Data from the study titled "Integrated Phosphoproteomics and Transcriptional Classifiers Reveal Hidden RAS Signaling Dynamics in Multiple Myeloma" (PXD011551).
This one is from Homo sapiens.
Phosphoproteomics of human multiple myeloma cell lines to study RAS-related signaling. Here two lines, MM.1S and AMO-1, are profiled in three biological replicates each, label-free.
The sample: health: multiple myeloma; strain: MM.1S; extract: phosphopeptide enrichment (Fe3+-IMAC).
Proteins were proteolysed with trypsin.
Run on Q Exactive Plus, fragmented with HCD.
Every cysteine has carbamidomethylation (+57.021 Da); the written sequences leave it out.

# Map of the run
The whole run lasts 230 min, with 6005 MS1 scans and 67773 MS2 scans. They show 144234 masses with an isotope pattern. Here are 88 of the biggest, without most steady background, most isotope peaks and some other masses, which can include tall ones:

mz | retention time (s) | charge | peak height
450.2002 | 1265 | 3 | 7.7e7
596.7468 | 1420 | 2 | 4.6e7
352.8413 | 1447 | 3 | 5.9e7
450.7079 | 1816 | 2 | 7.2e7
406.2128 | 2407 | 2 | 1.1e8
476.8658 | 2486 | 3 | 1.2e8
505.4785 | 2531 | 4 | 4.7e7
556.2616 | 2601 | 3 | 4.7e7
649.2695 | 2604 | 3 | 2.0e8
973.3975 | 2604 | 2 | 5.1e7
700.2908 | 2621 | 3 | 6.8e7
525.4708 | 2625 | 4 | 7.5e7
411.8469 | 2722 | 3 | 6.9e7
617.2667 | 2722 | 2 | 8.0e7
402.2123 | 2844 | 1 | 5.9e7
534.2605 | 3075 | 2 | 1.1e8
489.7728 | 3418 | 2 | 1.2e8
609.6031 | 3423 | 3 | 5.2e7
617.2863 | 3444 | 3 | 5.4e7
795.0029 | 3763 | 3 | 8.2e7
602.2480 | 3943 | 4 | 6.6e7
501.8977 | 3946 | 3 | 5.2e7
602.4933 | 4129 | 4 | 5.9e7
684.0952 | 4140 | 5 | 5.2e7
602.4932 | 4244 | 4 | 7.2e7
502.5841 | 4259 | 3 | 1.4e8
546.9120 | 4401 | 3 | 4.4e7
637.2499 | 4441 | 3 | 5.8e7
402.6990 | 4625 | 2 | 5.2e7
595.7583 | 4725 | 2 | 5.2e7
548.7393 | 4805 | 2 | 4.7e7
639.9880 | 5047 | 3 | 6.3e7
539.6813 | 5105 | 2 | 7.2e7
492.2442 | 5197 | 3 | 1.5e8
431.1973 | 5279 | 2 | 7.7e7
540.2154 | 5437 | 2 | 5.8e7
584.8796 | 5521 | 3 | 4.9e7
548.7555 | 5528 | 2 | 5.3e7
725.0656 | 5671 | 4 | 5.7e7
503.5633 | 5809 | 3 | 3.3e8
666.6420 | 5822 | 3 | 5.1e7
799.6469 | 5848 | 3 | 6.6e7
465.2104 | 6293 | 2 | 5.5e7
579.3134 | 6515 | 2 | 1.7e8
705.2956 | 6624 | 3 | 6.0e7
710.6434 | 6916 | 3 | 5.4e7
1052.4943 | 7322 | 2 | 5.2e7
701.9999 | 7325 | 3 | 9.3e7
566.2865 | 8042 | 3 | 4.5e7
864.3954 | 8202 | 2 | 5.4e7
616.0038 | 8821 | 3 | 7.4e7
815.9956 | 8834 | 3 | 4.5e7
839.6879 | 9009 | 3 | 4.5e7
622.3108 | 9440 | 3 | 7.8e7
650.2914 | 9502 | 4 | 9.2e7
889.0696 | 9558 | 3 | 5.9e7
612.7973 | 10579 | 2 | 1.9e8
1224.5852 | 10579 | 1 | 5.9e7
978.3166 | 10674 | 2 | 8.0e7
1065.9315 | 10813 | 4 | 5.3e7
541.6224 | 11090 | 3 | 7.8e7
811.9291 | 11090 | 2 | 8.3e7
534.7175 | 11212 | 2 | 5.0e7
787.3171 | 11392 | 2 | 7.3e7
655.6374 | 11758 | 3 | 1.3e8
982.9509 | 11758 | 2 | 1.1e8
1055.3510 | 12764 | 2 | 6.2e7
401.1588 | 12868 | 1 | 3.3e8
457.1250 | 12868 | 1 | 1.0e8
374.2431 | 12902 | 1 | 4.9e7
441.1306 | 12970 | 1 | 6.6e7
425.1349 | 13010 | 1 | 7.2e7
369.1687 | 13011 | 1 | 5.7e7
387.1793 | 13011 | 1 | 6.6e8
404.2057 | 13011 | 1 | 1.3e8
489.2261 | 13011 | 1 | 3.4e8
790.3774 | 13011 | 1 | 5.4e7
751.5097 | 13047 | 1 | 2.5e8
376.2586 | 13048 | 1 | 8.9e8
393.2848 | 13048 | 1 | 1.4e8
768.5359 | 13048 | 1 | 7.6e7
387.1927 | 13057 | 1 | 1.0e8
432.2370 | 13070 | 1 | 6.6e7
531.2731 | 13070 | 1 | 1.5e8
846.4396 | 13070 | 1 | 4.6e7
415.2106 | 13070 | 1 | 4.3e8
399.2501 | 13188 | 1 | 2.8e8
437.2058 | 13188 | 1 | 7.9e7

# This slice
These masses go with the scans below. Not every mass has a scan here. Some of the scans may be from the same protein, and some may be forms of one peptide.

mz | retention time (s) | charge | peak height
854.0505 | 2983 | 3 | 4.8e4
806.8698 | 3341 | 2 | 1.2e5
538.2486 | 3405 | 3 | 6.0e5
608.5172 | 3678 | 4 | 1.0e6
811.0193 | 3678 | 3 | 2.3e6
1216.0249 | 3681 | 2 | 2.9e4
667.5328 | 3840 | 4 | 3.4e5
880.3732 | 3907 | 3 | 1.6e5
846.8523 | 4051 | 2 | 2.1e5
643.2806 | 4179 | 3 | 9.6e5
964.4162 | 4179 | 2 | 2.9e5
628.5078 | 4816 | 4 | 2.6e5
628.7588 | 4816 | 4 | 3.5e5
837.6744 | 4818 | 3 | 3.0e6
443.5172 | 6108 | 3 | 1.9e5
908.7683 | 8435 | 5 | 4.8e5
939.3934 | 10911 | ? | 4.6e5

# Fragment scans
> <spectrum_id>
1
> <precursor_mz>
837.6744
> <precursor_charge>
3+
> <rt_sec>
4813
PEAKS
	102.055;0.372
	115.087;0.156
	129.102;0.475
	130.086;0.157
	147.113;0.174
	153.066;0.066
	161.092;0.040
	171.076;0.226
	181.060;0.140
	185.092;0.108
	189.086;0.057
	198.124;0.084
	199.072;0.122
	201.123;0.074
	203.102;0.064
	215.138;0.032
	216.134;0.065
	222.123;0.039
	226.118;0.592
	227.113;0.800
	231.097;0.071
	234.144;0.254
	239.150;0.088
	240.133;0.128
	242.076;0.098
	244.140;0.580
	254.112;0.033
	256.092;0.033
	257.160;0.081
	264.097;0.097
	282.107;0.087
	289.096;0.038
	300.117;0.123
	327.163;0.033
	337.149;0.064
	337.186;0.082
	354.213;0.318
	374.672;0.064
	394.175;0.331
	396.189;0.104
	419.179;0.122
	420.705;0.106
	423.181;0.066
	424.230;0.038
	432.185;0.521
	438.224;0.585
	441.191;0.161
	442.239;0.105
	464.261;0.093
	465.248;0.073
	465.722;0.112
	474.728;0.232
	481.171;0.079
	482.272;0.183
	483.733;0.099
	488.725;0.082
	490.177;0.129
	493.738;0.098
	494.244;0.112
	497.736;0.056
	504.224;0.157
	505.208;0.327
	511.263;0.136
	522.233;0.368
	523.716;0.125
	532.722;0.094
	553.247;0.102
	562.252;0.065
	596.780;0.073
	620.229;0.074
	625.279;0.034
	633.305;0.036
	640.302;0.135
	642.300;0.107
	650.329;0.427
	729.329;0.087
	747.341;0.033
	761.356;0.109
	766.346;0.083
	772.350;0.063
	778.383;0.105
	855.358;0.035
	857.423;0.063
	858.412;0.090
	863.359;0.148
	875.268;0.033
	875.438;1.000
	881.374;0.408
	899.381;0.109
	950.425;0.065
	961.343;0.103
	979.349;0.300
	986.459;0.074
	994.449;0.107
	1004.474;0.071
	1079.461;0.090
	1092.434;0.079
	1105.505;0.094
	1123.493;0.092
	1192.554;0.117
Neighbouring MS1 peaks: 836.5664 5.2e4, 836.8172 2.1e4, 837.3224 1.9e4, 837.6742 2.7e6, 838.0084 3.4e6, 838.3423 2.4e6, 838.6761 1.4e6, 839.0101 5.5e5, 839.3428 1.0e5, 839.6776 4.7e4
First choice: SRPTS[+79.9663]EGS[+79.9663]DIESTEPQKQCSK
Estimated probability: 0.98
Marked peaks: 102.055 (E immonium), 129.102 (y1-H2O), 130.086 (y1-NH3), 147.113 (y1), 161.092 (internal-ST-CO), 171.076 (internal-ST-H2O), 189.086 (internal-ST), 198.124 (internal-PQ-CO), 203.102 (internal-TE-CO), 216.134 (y2-H2O), 226.118 (internal-PQ), 227.113 (b2-NH3), 231.097 (internal-TE), 234.144 (y2), 244.140 (b2), 257.160 (internal-QK), 289.096 (internal-QC), 354.213 (internal-PQK), 394.175 (y3), 424.230 (b4-H2O), 438.224 (y7^2), 442.239 (b4), 482.272 (internal-PQKQ), 490.177 (b9-H3PO4^2), 493.738 (y8-H2O^2), 494.244 (y8-H2O^2 iso1), 504.224 (y4-H2O), 505.208 (y4-NH3), 511.263 (b5-H3PO4), 522.233 (y4), 596.780 (y10^2), 633.305 (y5-NH3), 640.302 (b6-H3PO4), 642.300 (internal-PQKQC), 650.329 (y5), 729.329 (internal-PQKQCS), 761.356 (y6-NH3), 766.346 (y13-H2O^2), 778.383 (y6), 857.423 (y7-H2O), 858.412 (y7-NH3), 875.438 (y7), 979.349 (b9-H3PO4), 986.459 (y8-H2O), 1004.474 (y8), 1092.434 (b10-H3PO4), 1192.554 (y10)

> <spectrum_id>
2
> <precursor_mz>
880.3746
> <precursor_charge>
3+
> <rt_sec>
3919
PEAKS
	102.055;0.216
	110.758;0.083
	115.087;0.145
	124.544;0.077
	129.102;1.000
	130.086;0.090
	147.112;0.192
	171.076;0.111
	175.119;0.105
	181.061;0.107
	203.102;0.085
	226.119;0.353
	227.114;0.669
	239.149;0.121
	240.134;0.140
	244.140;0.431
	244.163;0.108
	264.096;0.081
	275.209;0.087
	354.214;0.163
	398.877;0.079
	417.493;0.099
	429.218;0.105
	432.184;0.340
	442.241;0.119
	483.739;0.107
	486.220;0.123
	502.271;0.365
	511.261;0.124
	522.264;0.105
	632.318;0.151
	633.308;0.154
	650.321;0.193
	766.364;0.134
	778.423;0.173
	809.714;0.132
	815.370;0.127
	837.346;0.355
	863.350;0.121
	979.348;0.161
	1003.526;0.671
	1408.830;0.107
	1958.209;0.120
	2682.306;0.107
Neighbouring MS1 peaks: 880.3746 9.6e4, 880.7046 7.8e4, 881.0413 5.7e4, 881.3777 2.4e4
Compared with scan 1, the neutral mass is about 128.10 Da heavier. Recurring here: scan 1's b2, b4 and y1. Moved by the same mass, divided by the ion's charge: that scan's y3 to 522.264 (y4 here), y4 to 650.321 (y5 here), y5 to 778.423 (y6 here), y7 to 1003.526 (y8 here), y7^2 to 502.271 (y8^2 here).
First choice: SRPTS[+79.9663]EGS[+79.9663]DIESTEPQKQCSKK
Estimated probability: 0.70
Runners-up: SRPTS[+79.9663]EGSDIES[+79.9663]TEPQKQCSKK (0.10)
Localization is not certain.
Marked peaks, assuming the first: 102.055 (E immonium), 129.102 (y1-H2O), 130.086 (y1-NH3), 147.112 (y1), 226.119 (internal-PQ), 227.114 (b2-NH3), 244.140 (b2), 275.209 (y2), 354.214 (internal-PQK), 442.241 (b4), 502.271 (y8^2), 511.261 (b5-H3PO4), 522.264 (y4), 632.318 (y5-H2O), 633.308 (y5-NH3), 650.321 (y5), 778.423 (y6), 979.348 (b9-H3PO4), 1003.526 (y8)

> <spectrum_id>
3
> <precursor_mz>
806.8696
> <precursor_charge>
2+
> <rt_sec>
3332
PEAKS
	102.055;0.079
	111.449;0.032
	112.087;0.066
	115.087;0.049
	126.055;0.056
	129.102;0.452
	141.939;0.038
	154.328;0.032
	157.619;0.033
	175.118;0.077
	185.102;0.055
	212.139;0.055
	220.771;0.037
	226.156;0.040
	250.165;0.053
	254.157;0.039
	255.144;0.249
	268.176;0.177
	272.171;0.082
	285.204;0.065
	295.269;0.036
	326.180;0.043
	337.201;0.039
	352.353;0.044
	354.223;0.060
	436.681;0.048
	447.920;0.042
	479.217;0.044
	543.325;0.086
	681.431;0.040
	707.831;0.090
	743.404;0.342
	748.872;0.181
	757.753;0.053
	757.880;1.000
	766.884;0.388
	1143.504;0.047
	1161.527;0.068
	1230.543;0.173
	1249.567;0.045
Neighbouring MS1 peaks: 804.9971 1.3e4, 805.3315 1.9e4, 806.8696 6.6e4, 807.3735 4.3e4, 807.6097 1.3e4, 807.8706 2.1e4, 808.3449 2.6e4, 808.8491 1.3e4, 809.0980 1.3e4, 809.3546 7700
First choice: KRS[+79.9663]SSEDAESLAPR
Estimated probability: 0.75
Runners-up: KRSSS[+79.9663]EDAESLAPR (0.05)
Localization is not certain.
Marked peaks, assuming the first: 102.055 (E immonium), 112.087 (R-NH3 immonium), 175.118 (y1), 255.144 (y2-NH3), 268.176 (b2-NH3), 272.171 (y2), 285.204 (b2), 326.180 (y3-NH3), 354.223 (b3-H3PO4), 543.325 (y5), 743.404 (y7), 757.880 (p-H3PO4^2), 1161.527 (y11)

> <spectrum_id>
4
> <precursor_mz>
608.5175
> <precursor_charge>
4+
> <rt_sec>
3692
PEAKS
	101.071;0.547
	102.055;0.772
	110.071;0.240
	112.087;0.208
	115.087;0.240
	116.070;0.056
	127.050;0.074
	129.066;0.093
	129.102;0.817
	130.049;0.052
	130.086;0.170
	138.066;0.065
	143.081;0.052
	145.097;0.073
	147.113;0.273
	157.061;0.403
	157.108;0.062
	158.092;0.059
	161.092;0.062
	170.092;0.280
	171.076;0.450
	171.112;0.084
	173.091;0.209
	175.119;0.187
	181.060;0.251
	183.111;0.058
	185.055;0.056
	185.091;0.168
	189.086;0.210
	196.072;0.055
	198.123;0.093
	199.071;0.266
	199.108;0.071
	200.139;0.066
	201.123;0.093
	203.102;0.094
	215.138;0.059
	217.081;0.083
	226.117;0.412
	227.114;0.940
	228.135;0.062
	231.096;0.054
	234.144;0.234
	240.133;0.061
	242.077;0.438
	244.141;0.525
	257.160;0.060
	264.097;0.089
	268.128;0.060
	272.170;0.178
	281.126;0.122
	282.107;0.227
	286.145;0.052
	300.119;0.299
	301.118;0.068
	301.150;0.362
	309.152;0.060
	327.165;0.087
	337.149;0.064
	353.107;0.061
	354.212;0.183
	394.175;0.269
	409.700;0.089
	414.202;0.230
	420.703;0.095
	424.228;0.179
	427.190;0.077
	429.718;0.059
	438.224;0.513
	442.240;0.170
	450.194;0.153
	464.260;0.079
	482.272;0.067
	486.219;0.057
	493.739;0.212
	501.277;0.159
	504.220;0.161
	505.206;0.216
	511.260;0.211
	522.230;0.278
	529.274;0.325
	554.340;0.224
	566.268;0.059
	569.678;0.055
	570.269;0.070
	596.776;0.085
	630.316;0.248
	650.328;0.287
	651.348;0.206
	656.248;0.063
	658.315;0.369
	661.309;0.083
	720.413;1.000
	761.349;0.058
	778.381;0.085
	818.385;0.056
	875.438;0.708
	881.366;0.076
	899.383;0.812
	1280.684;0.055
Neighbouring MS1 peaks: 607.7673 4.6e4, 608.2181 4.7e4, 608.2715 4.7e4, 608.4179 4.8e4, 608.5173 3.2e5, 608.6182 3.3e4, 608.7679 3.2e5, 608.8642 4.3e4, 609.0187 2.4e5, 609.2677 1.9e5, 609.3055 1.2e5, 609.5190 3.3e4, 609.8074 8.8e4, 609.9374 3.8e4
Against scan 1, this peptide measures about 79.96 Da lighter. Recurring here: that scan's y2, y3, y4, y5, y6, y7, y7^2 and y10^2.
First choice: SRPTSEGS[+79.9663]DIESTEPQKQCSK
Estimated probability: 0.99
Marked peaks: 101.071 (Q immonium), 102.055 (E immonium), 112.087 (R-NH3 immonium), 129.102 (y1-H2O), 130.086 (y1-NH3), 147.113 (y1), 227.114 (b2-NH3), 234.144 (y2), 244.141 (b2), 354.212 (internal-PQK), 394.175 (y3), 424.228 (b4-H2O), 438.224 (y7^2), 442.240 (b4), 450.194 (b9-H3PO4^2), 482.272 (internal-PQKQ), 493.739 (y8-H2O^2), 501.277 (a5), 504.220 (y4-H2O), 505.206 (y4-NH3), 511.260 (b5-H2O), 522.230 (y4), 529.274 (b5), 596.776 (y10^2), 630.316 (a6), 650.328 (y5), 658.315 (b6), 661.309 (y11^2), 761.349 (y6-NH3), 778.381 (y6), 875.438 (y7), 899.383 (b9-H3PO4)

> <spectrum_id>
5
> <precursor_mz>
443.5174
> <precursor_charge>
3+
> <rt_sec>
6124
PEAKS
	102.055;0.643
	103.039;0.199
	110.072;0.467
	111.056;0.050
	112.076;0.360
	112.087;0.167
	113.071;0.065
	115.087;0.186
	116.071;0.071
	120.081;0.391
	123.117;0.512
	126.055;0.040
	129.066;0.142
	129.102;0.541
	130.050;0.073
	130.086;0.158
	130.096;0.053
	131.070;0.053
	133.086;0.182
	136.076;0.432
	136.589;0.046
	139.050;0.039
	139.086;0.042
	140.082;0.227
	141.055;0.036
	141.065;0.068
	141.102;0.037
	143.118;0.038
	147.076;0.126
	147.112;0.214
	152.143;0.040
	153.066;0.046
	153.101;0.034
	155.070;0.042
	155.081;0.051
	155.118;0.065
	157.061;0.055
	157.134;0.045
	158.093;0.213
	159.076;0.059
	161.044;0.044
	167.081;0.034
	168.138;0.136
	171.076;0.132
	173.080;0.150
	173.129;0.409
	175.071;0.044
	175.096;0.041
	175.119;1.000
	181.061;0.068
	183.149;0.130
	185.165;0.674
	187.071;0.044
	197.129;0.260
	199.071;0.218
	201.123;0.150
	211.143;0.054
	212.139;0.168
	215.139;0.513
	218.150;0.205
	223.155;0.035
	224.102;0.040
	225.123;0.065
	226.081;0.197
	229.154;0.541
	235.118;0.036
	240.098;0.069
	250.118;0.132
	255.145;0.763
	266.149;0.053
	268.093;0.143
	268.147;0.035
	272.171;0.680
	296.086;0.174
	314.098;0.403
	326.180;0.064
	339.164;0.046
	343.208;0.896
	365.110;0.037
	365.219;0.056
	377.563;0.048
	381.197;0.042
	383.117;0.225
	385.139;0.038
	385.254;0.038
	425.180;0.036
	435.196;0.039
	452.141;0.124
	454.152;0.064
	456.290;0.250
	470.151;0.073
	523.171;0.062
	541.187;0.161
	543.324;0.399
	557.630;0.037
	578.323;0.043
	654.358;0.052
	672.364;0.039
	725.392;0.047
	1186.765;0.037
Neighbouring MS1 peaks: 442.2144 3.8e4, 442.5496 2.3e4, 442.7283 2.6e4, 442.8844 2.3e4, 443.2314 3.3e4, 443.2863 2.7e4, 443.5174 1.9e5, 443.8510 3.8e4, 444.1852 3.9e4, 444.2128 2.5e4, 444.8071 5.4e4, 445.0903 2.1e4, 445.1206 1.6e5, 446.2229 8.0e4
First choice: SSS[+79.9663]EDAESLAPR
Estimated probability: 0.80
Runners-up: SS[+79.9663]SEDAESLAPR (0.10); S[+79.9663]SSEDAESLAPR (0.05)
Localization is not certain.
Marked peaks, assuming the first: 102.055 (E immonium), 112.087 (R-NH3 immonium), 136.589 (y2^2), 147.076 (a2), 157.061 (b2-H2O), 158.093 (y1-NH3), 175.071 (b2), 175.119 (y1), 255.145 (y2-NH3), 272.171 (y2), 326.180 (y3-NH3), 343.208 (y3), 456.290 (y4), 543.324 (y5), 654.358 (y6-H2O), 672.364 (y6), 725.392 (y7-H2O)

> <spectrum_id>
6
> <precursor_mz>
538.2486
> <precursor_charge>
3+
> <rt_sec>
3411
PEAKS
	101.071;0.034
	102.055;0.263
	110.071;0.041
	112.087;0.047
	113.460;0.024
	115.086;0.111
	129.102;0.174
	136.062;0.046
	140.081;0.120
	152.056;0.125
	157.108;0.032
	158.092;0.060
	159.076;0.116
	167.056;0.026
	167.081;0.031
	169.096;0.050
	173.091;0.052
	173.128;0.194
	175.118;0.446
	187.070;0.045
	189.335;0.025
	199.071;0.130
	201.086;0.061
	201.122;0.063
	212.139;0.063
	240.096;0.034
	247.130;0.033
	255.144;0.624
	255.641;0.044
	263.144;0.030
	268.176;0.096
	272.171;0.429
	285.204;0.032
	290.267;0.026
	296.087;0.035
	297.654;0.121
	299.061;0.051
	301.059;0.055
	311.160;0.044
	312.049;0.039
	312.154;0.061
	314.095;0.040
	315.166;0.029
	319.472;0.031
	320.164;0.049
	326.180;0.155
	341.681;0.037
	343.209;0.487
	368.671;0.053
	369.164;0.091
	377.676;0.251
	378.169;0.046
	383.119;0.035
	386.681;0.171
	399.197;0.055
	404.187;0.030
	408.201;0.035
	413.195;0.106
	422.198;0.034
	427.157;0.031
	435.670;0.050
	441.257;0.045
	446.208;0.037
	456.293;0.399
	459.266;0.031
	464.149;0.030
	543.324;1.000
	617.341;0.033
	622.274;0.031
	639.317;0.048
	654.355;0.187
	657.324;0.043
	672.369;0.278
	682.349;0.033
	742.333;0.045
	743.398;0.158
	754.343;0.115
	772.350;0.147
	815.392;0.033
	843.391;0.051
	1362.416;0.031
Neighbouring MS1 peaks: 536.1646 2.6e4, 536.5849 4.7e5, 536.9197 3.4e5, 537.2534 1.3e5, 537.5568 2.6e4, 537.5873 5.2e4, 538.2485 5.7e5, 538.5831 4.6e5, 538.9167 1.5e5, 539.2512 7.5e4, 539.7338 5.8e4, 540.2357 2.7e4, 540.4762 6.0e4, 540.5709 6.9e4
First choice: KRSSS[+79.9663]EDAESLAPR
Estimated probability: 0.80
Runners-up: KRS[+79.9663]SSEDAESLAPR (0.10); KRSS[+79.9663]SEDAESLAPR (0.10)
Localization is not certain.
Marked peaks, assuming the first: 102.055 (E immonium), 112.087 (R-NH3 immonium), 157.108 (y1-H2O), 158.092 (y1-NH3), 159.076 (internal-DA-CO), 169.096 (internal-AP), 173.091 (internal-AE-CO), 173.128 (internal-SL-CO), 175.118 (y1), 187.070 (internal-DA), 201.086 (internal-AE), 201.122 (internal-SL), 255.144 (y2-NH3), 268.176 (b2-NH3), 272.171 (y2), 285.204 (b2), 326.180 (y3-NH3), 343.209 (y3), 386.681 (b7-H3PO4^2), 422.198 (b8-H3PO4^2), 427.157 (b7-NH3^2), 435.670 (b7^2), 441.257 (b4-H2O), 456.293 (y4), 459.266 (b4), 543.324 (y5), 654.355 (y6-H2O), 657.324 (b6-H3PO4), 672.369 (y6), 743.398 (y7), 772.350 (b7-H3PO4), 843.391 (b8-H3PO4)

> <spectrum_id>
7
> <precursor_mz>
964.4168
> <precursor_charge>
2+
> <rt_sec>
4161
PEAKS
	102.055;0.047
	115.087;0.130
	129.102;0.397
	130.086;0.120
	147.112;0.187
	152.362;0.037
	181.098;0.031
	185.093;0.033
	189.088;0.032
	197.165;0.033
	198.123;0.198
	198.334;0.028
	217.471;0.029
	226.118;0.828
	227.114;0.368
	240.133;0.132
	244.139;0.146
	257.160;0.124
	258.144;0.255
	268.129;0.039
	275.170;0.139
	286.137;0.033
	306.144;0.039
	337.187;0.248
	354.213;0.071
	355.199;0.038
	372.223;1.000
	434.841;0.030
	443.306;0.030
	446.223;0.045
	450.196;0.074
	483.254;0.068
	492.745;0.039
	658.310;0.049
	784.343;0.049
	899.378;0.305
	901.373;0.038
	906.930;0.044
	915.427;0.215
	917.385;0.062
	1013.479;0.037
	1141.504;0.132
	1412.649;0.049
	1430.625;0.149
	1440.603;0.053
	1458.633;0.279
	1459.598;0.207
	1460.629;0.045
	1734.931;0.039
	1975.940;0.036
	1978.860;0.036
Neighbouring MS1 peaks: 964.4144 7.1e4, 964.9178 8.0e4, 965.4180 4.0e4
Against scan 4, this peptide measures about 503.22 Da lighter. The peaks in common include scan 4's b2, b6 and y1. Moved by the same mass: that scan's y7 to 372.223 (y3 here).
First choice: SRPTSEGS[+79.9663]DIESTEPQK
Estimated probability: 0.90
Marked peaks: 102.055 (E immonium), 129.102 (y1-H2O), 130.086 (y1-NH3), 147.112 (y1), 189.088 (internal-TS), 198.123 (internal-PQ-CO), 226.118 (internal-PQ), 227.114 (b2-NH3), 244.139 (b2), 257.160 (y2-H2O), 258.144 (y2-NH3), 268.129 (internal-PTS-H2O), 275.170 (y2), 286.137 (internal-PTS), 354.213 (y3-H2O), 355.199 (y3-NH3), 372.223 (y3), 450.196 (b9-H3PO4^2), 483.254 (y4-H2O), 658.310 (b6), 899.378 (b9-H3PO4), 915.427 (p-H3PO4^2), 1141.504 (b11-H3PO4), 1458.633 (b14-H3PO4)

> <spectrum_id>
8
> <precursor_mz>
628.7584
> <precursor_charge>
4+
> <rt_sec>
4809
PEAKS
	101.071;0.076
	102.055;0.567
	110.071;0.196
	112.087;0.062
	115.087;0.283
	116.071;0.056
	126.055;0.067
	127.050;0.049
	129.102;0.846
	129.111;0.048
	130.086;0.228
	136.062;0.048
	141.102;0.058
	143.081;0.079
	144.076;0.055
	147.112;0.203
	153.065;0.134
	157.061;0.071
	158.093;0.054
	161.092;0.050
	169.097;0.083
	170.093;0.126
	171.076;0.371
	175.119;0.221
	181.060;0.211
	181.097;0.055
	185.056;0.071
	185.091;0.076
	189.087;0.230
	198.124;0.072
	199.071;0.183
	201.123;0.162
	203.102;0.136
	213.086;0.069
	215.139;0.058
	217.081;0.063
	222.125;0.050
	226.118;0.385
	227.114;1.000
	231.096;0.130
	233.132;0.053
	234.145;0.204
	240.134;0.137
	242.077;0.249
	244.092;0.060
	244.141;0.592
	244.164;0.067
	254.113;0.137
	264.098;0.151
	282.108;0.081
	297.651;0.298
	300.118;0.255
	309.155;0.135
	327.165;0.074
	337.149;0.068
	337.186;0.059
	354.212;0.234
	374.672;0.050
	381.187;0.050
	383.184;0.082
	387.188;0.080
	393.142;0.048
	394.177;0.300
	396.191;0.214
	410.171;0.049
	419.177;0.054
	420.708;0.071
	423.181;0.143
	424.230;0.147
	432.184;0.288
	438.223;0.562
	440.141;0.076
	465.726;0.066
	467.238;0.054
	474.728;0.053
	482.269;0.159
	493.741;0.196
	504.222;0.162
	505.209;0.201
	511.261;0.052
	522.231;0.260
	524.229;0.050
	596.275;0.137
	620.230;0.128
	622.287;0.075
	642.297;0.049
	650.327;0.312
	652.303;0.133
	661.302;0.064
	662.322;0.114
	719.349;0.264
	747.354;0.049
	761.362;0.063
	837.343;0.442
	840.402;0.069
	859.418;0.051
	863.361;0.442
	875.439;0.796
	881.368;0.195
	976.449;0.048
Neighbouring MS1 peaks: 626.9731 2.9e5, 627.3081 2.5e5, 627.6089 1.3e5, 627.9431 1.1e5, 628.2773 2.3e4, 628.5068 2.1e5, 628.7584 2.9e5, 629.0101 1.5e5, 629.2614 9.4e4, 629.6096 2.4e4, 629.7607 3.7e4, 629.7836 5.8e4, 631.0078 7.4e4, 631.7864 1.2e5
First choice: SRPTSEGS[+79.9663]DIES[+79.9663]TEPQKQCSK selected as M+1
Estimated probability: 0.30
Runners-up: SRPTS[+79.9663]EGSDIES[+79.9663]TEPQKQCSK selected as M+1 (0.15); SRPT[+79.9663]SEGSDIES[+79.9663]TEPQKQCSK selected as M+1 (0.10); SRPT[+79.9663]SEGS[+79.9663]DIESTEPQKQCSK selected as M+1 (0.10)
Localization is not certain.
Marked peaks, assuming the first: 101.071 (Q immonium), 102.055 (E immonium), 112.087 (R-NH3 immonium), 129.102 (y1-H2O), 130.086 (y1-NH3), 147.112 (y1), 227.114 (b2-NH3), 234.145 (y2), 244.141 (b2), 354.212 (internal-PQK), 381.187 (y6-NH3^2), 394.177 (y3), 424.230 (b4-H2O), 438.223 (y7^2), 482.269 (internal-PQKQ), 493.741 (y8-H2O^2), 504.222 (y4-H2O), 505.209 (y4-NH3), 511.261 (b5-H2O), 522.231 (y4), 650.327 (y5), 652.303 (y11-H3PO4^2), 761.362 (y6-NH3), 875.439 (y7)

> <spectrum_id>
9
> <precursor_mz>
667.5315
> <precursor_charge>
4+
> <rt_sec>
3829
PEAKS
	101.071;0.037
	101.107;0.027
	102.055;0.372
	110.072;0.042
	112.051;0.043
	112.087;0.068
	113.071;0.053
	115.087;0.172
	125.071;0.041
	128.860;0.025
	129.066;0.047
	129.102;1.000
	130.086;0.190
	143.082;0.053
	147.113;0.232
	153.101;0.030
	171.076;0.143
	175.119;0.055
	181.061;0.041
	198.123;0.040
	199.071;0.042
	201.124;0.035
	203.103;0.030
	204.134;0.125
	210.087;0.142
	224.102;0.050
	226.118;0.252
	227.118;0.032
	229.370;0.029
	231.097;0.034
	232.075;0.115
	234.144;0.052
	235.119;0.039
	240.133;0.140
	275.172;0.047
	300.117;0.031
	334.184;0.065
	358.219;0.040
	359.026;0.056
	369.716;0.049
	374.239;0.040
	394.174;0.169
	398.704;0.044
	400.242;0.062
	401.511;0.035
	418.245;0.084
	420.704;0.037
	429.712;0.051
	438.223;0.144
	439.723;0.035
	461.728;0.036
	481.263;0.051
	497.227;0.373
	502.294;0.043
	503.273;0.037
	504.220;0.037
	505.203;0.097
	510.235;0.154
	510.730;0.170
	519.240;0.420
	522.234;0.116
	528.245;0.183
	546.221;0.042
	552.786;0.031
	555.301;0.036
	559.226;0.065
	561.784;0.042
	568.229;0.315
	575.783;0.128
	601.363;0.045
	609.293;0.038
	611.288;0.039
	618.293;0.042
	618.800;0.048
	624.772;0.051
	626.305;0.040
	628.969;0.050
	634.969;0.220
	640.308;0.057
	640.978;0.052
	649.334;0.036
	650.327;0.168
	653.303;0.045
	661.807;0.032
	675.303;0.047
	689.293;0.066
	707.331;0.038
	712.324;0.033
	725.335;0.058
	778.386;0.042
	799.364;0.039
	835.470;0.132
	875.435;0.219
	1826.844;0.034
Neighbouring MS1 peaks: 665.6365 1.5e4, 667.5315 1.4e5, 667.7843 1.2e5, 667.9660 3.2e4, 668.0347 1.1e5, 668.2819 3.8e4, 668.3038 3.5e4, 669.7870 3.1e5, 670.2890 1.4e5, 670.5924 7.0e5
Against scan 1, this peptide measures about 156.10 Da heavier. The peaks in common include that scan's y1, y2, y3, y4, y5, y6, y7 and y7^2. Shifted by that mass: scan 1's b2 to 400.242 (b3 here).
First choice: RSRPTS[+79.9663]EGS[+79.9663]DIESTEPQKQCSK
Estimated probability: 0.65
Runners-up: RSRPT[+79.9663]SEGS[+79.9663]DIESTEPQKQCSK (0.30)
Localization is not certain.
Marked peaks, assuming the first: 101.071 (Q immonium), 101.107 (K immonium), 102.055 (E immonium), 112.087 (R-NH3 immonium), 129.102 (y1-H2O), 130.086 (y1-NH3), 147.113 (y1), 234.144 (y2), 334.184 (b6-H3PO4^2), 394.174 (y3), 398.704 (b7-H3PO4^2), 400.242 (b3), 429.712 (y7-NH3^2), 438.223 (y7^2), 504.220 (y4-H2O), 505.203 (y4-NH3), 522.234 (y4), 568.229 (b10-H3PO4^2), 624.772 (b11-H3PO4^2), 650.327 (y5), 689.293 (b12-H3PO4^2), 778.386 (y6), 875.435 (y7)

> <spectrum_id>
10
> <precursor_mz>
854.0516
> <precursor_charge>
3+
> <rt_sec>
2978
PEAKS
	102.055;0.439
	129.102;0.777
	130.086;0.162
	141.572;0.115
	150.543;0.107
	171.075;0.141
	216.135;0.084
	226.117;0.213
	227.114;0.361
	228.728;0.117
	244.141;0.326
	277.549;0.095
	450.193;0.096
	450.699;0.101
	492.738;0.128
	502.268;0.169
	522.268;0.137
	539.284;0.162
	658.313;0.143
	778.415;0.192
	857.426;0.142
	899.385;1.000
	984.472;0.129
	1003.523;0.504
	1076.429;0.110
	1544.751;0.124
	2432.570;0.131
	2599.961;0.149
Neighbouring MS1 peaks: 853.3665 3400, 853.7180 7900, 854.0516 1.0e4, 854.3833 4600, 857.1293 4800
First choice: SRPTSEGS[+79.9663]DIESTEPQKQCSKK selected as M+1
Estimated probability: 0.80
Marked peaks: 102.055 (E immonium), 129.102 (y1-H2O), 130.086 (y1-NH3), 216.135 (internal-SK), 226.117 (internal-PQ), 227.114 (b2-NH3), 244.141 (b2), 450.193 (b9-H3PO4^2), 502.268 (y8^2), 522.268 (y4), 658.313 (b6), 778.415 (y6), 899.385 (b9-H3PO4), 1003.523 (y8), 1544.751 (y13-H2O)

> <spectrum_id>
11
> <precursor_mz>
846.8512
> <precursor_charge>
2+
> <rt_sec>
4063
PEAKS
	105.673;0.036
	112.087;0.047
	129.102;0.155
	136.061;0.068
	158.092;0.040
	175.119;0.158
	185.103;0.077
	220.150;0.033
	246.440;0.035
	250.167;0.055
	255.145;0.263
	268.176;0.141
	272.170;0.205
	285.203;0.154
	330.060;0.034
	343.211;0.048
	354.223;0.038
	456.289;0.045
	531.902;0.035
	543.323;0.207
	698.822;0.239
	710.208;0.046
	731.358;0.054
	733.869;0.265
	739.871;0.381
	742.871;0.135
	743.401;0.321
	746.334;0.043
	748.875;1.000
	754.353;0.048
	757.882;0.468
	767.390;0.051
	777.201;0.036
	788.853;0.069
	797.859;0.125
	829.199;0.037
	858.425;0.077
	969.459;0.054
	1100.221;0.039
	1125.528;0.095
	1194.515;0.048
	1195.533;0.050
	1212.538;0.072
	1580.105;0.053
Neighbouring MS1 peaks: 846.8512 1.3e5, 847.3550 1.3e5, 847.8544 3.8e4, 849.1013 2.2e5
First choice: KRS[+79.9663]SS[+79.9663]EDAESLAPR
Estimated probability: 0.45
Runners-up: KRS[+79.9663]S[+79.9663]SEDAESLAPR (0.35); KRSS[+79.9663]S[+79.9663]EDAESLAPR (0.15)
Localization is not certain.
Marked peaks, assuming the first: 112.087 (R-NH3 immonium), 158.092 (y1-NH3), 175.119 (y1), 255.145 (y2-NH3), 268.176 (b2-NH3), 272.170 (y2), 285.203 (b2), 343.211 (y3), 354.223 (b3-H3PO4), 456.289 (y4), 543.323 (y5), 743.401 (y7), 797.859 (p-H3PO4^2), 858.425 (y8), 969.459 (y9-H2O)

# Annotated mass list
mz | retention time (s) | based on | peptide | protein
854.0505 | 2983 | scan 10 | SRPTSEGS[+79.9663]DIESTEPQKQCSKK selected as M+1 (uncertain) | LARP7, if the peptide is right
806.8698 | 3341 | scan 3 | KRS[+79.9663]SSEDAESLAPR (site uncertain) | LARP7
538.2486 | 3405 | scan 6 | KRSSS[+79.9663]EDAESLAPR (site uncertain) | LARP7
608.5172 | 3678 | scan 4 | SRPTSEGS[+79.9663]DIESTEPQKQCSK | LARP7
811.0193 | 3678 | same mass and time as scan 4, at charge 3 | SRPTSEGS[+79.9663]DIESTEPQKQCSK | LARP7
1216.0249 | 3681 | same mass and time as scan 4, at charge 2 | SRPTSEGS[+79.9663]DIESTEPQKQCSK | LARP7
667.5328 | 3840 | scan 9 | RSRPTS[+79.9663]EGS[+79.9663]DIESTEPQKQCSK (site uncertain) | LARP7
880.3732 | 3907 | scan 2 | SRPTS[+79.9663]EGS[+79.9663]DIESTEPQKQCSKK (uncertain) | LARP7, if the peptide is right
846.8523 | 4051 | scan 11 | KRS[+79.9663]SS[+79.9663]EDAESLAPR (site uncertain) | LARP7
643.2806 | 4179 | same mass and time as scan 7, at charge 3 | SRPTSEGS[+79.9663]DIESTEPQK | LARP7
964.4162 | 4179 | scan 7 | SRPTSEGS[+79.9663]DIESTEPQK | LARP7
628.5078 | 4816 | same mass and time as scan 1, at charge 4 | SRPTS[+79.9663]EGS[+79.9663]DIESTEPQKQCSK | LARP7
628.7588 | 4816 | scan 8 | SRPTSEGS[+79.9663]DIES[+79.9663]TEPQKQCSK selected as M+1 (only a guess) | LARP7, if the peptide is right
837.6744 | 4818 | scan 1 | SRPTS[+79.9663]EGS[+79.9663]DIESTEPQKQCSK | LARP7
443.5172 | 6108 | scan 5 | SSS[+79.9663]EDAESLAPR (site uncertain) | LARP7
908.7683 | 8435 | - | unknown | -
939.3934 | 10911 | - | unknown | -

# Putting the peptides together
- Scans 1, 3, 4, 5, 6, 7, 9 and 11: 5 peptides of La-related protein 7 (LARP7, Q4G0J3). These scans cover residues 253-274 and 296-309 of its 582 residues. Scans 2, 8 and 10 may belong here too.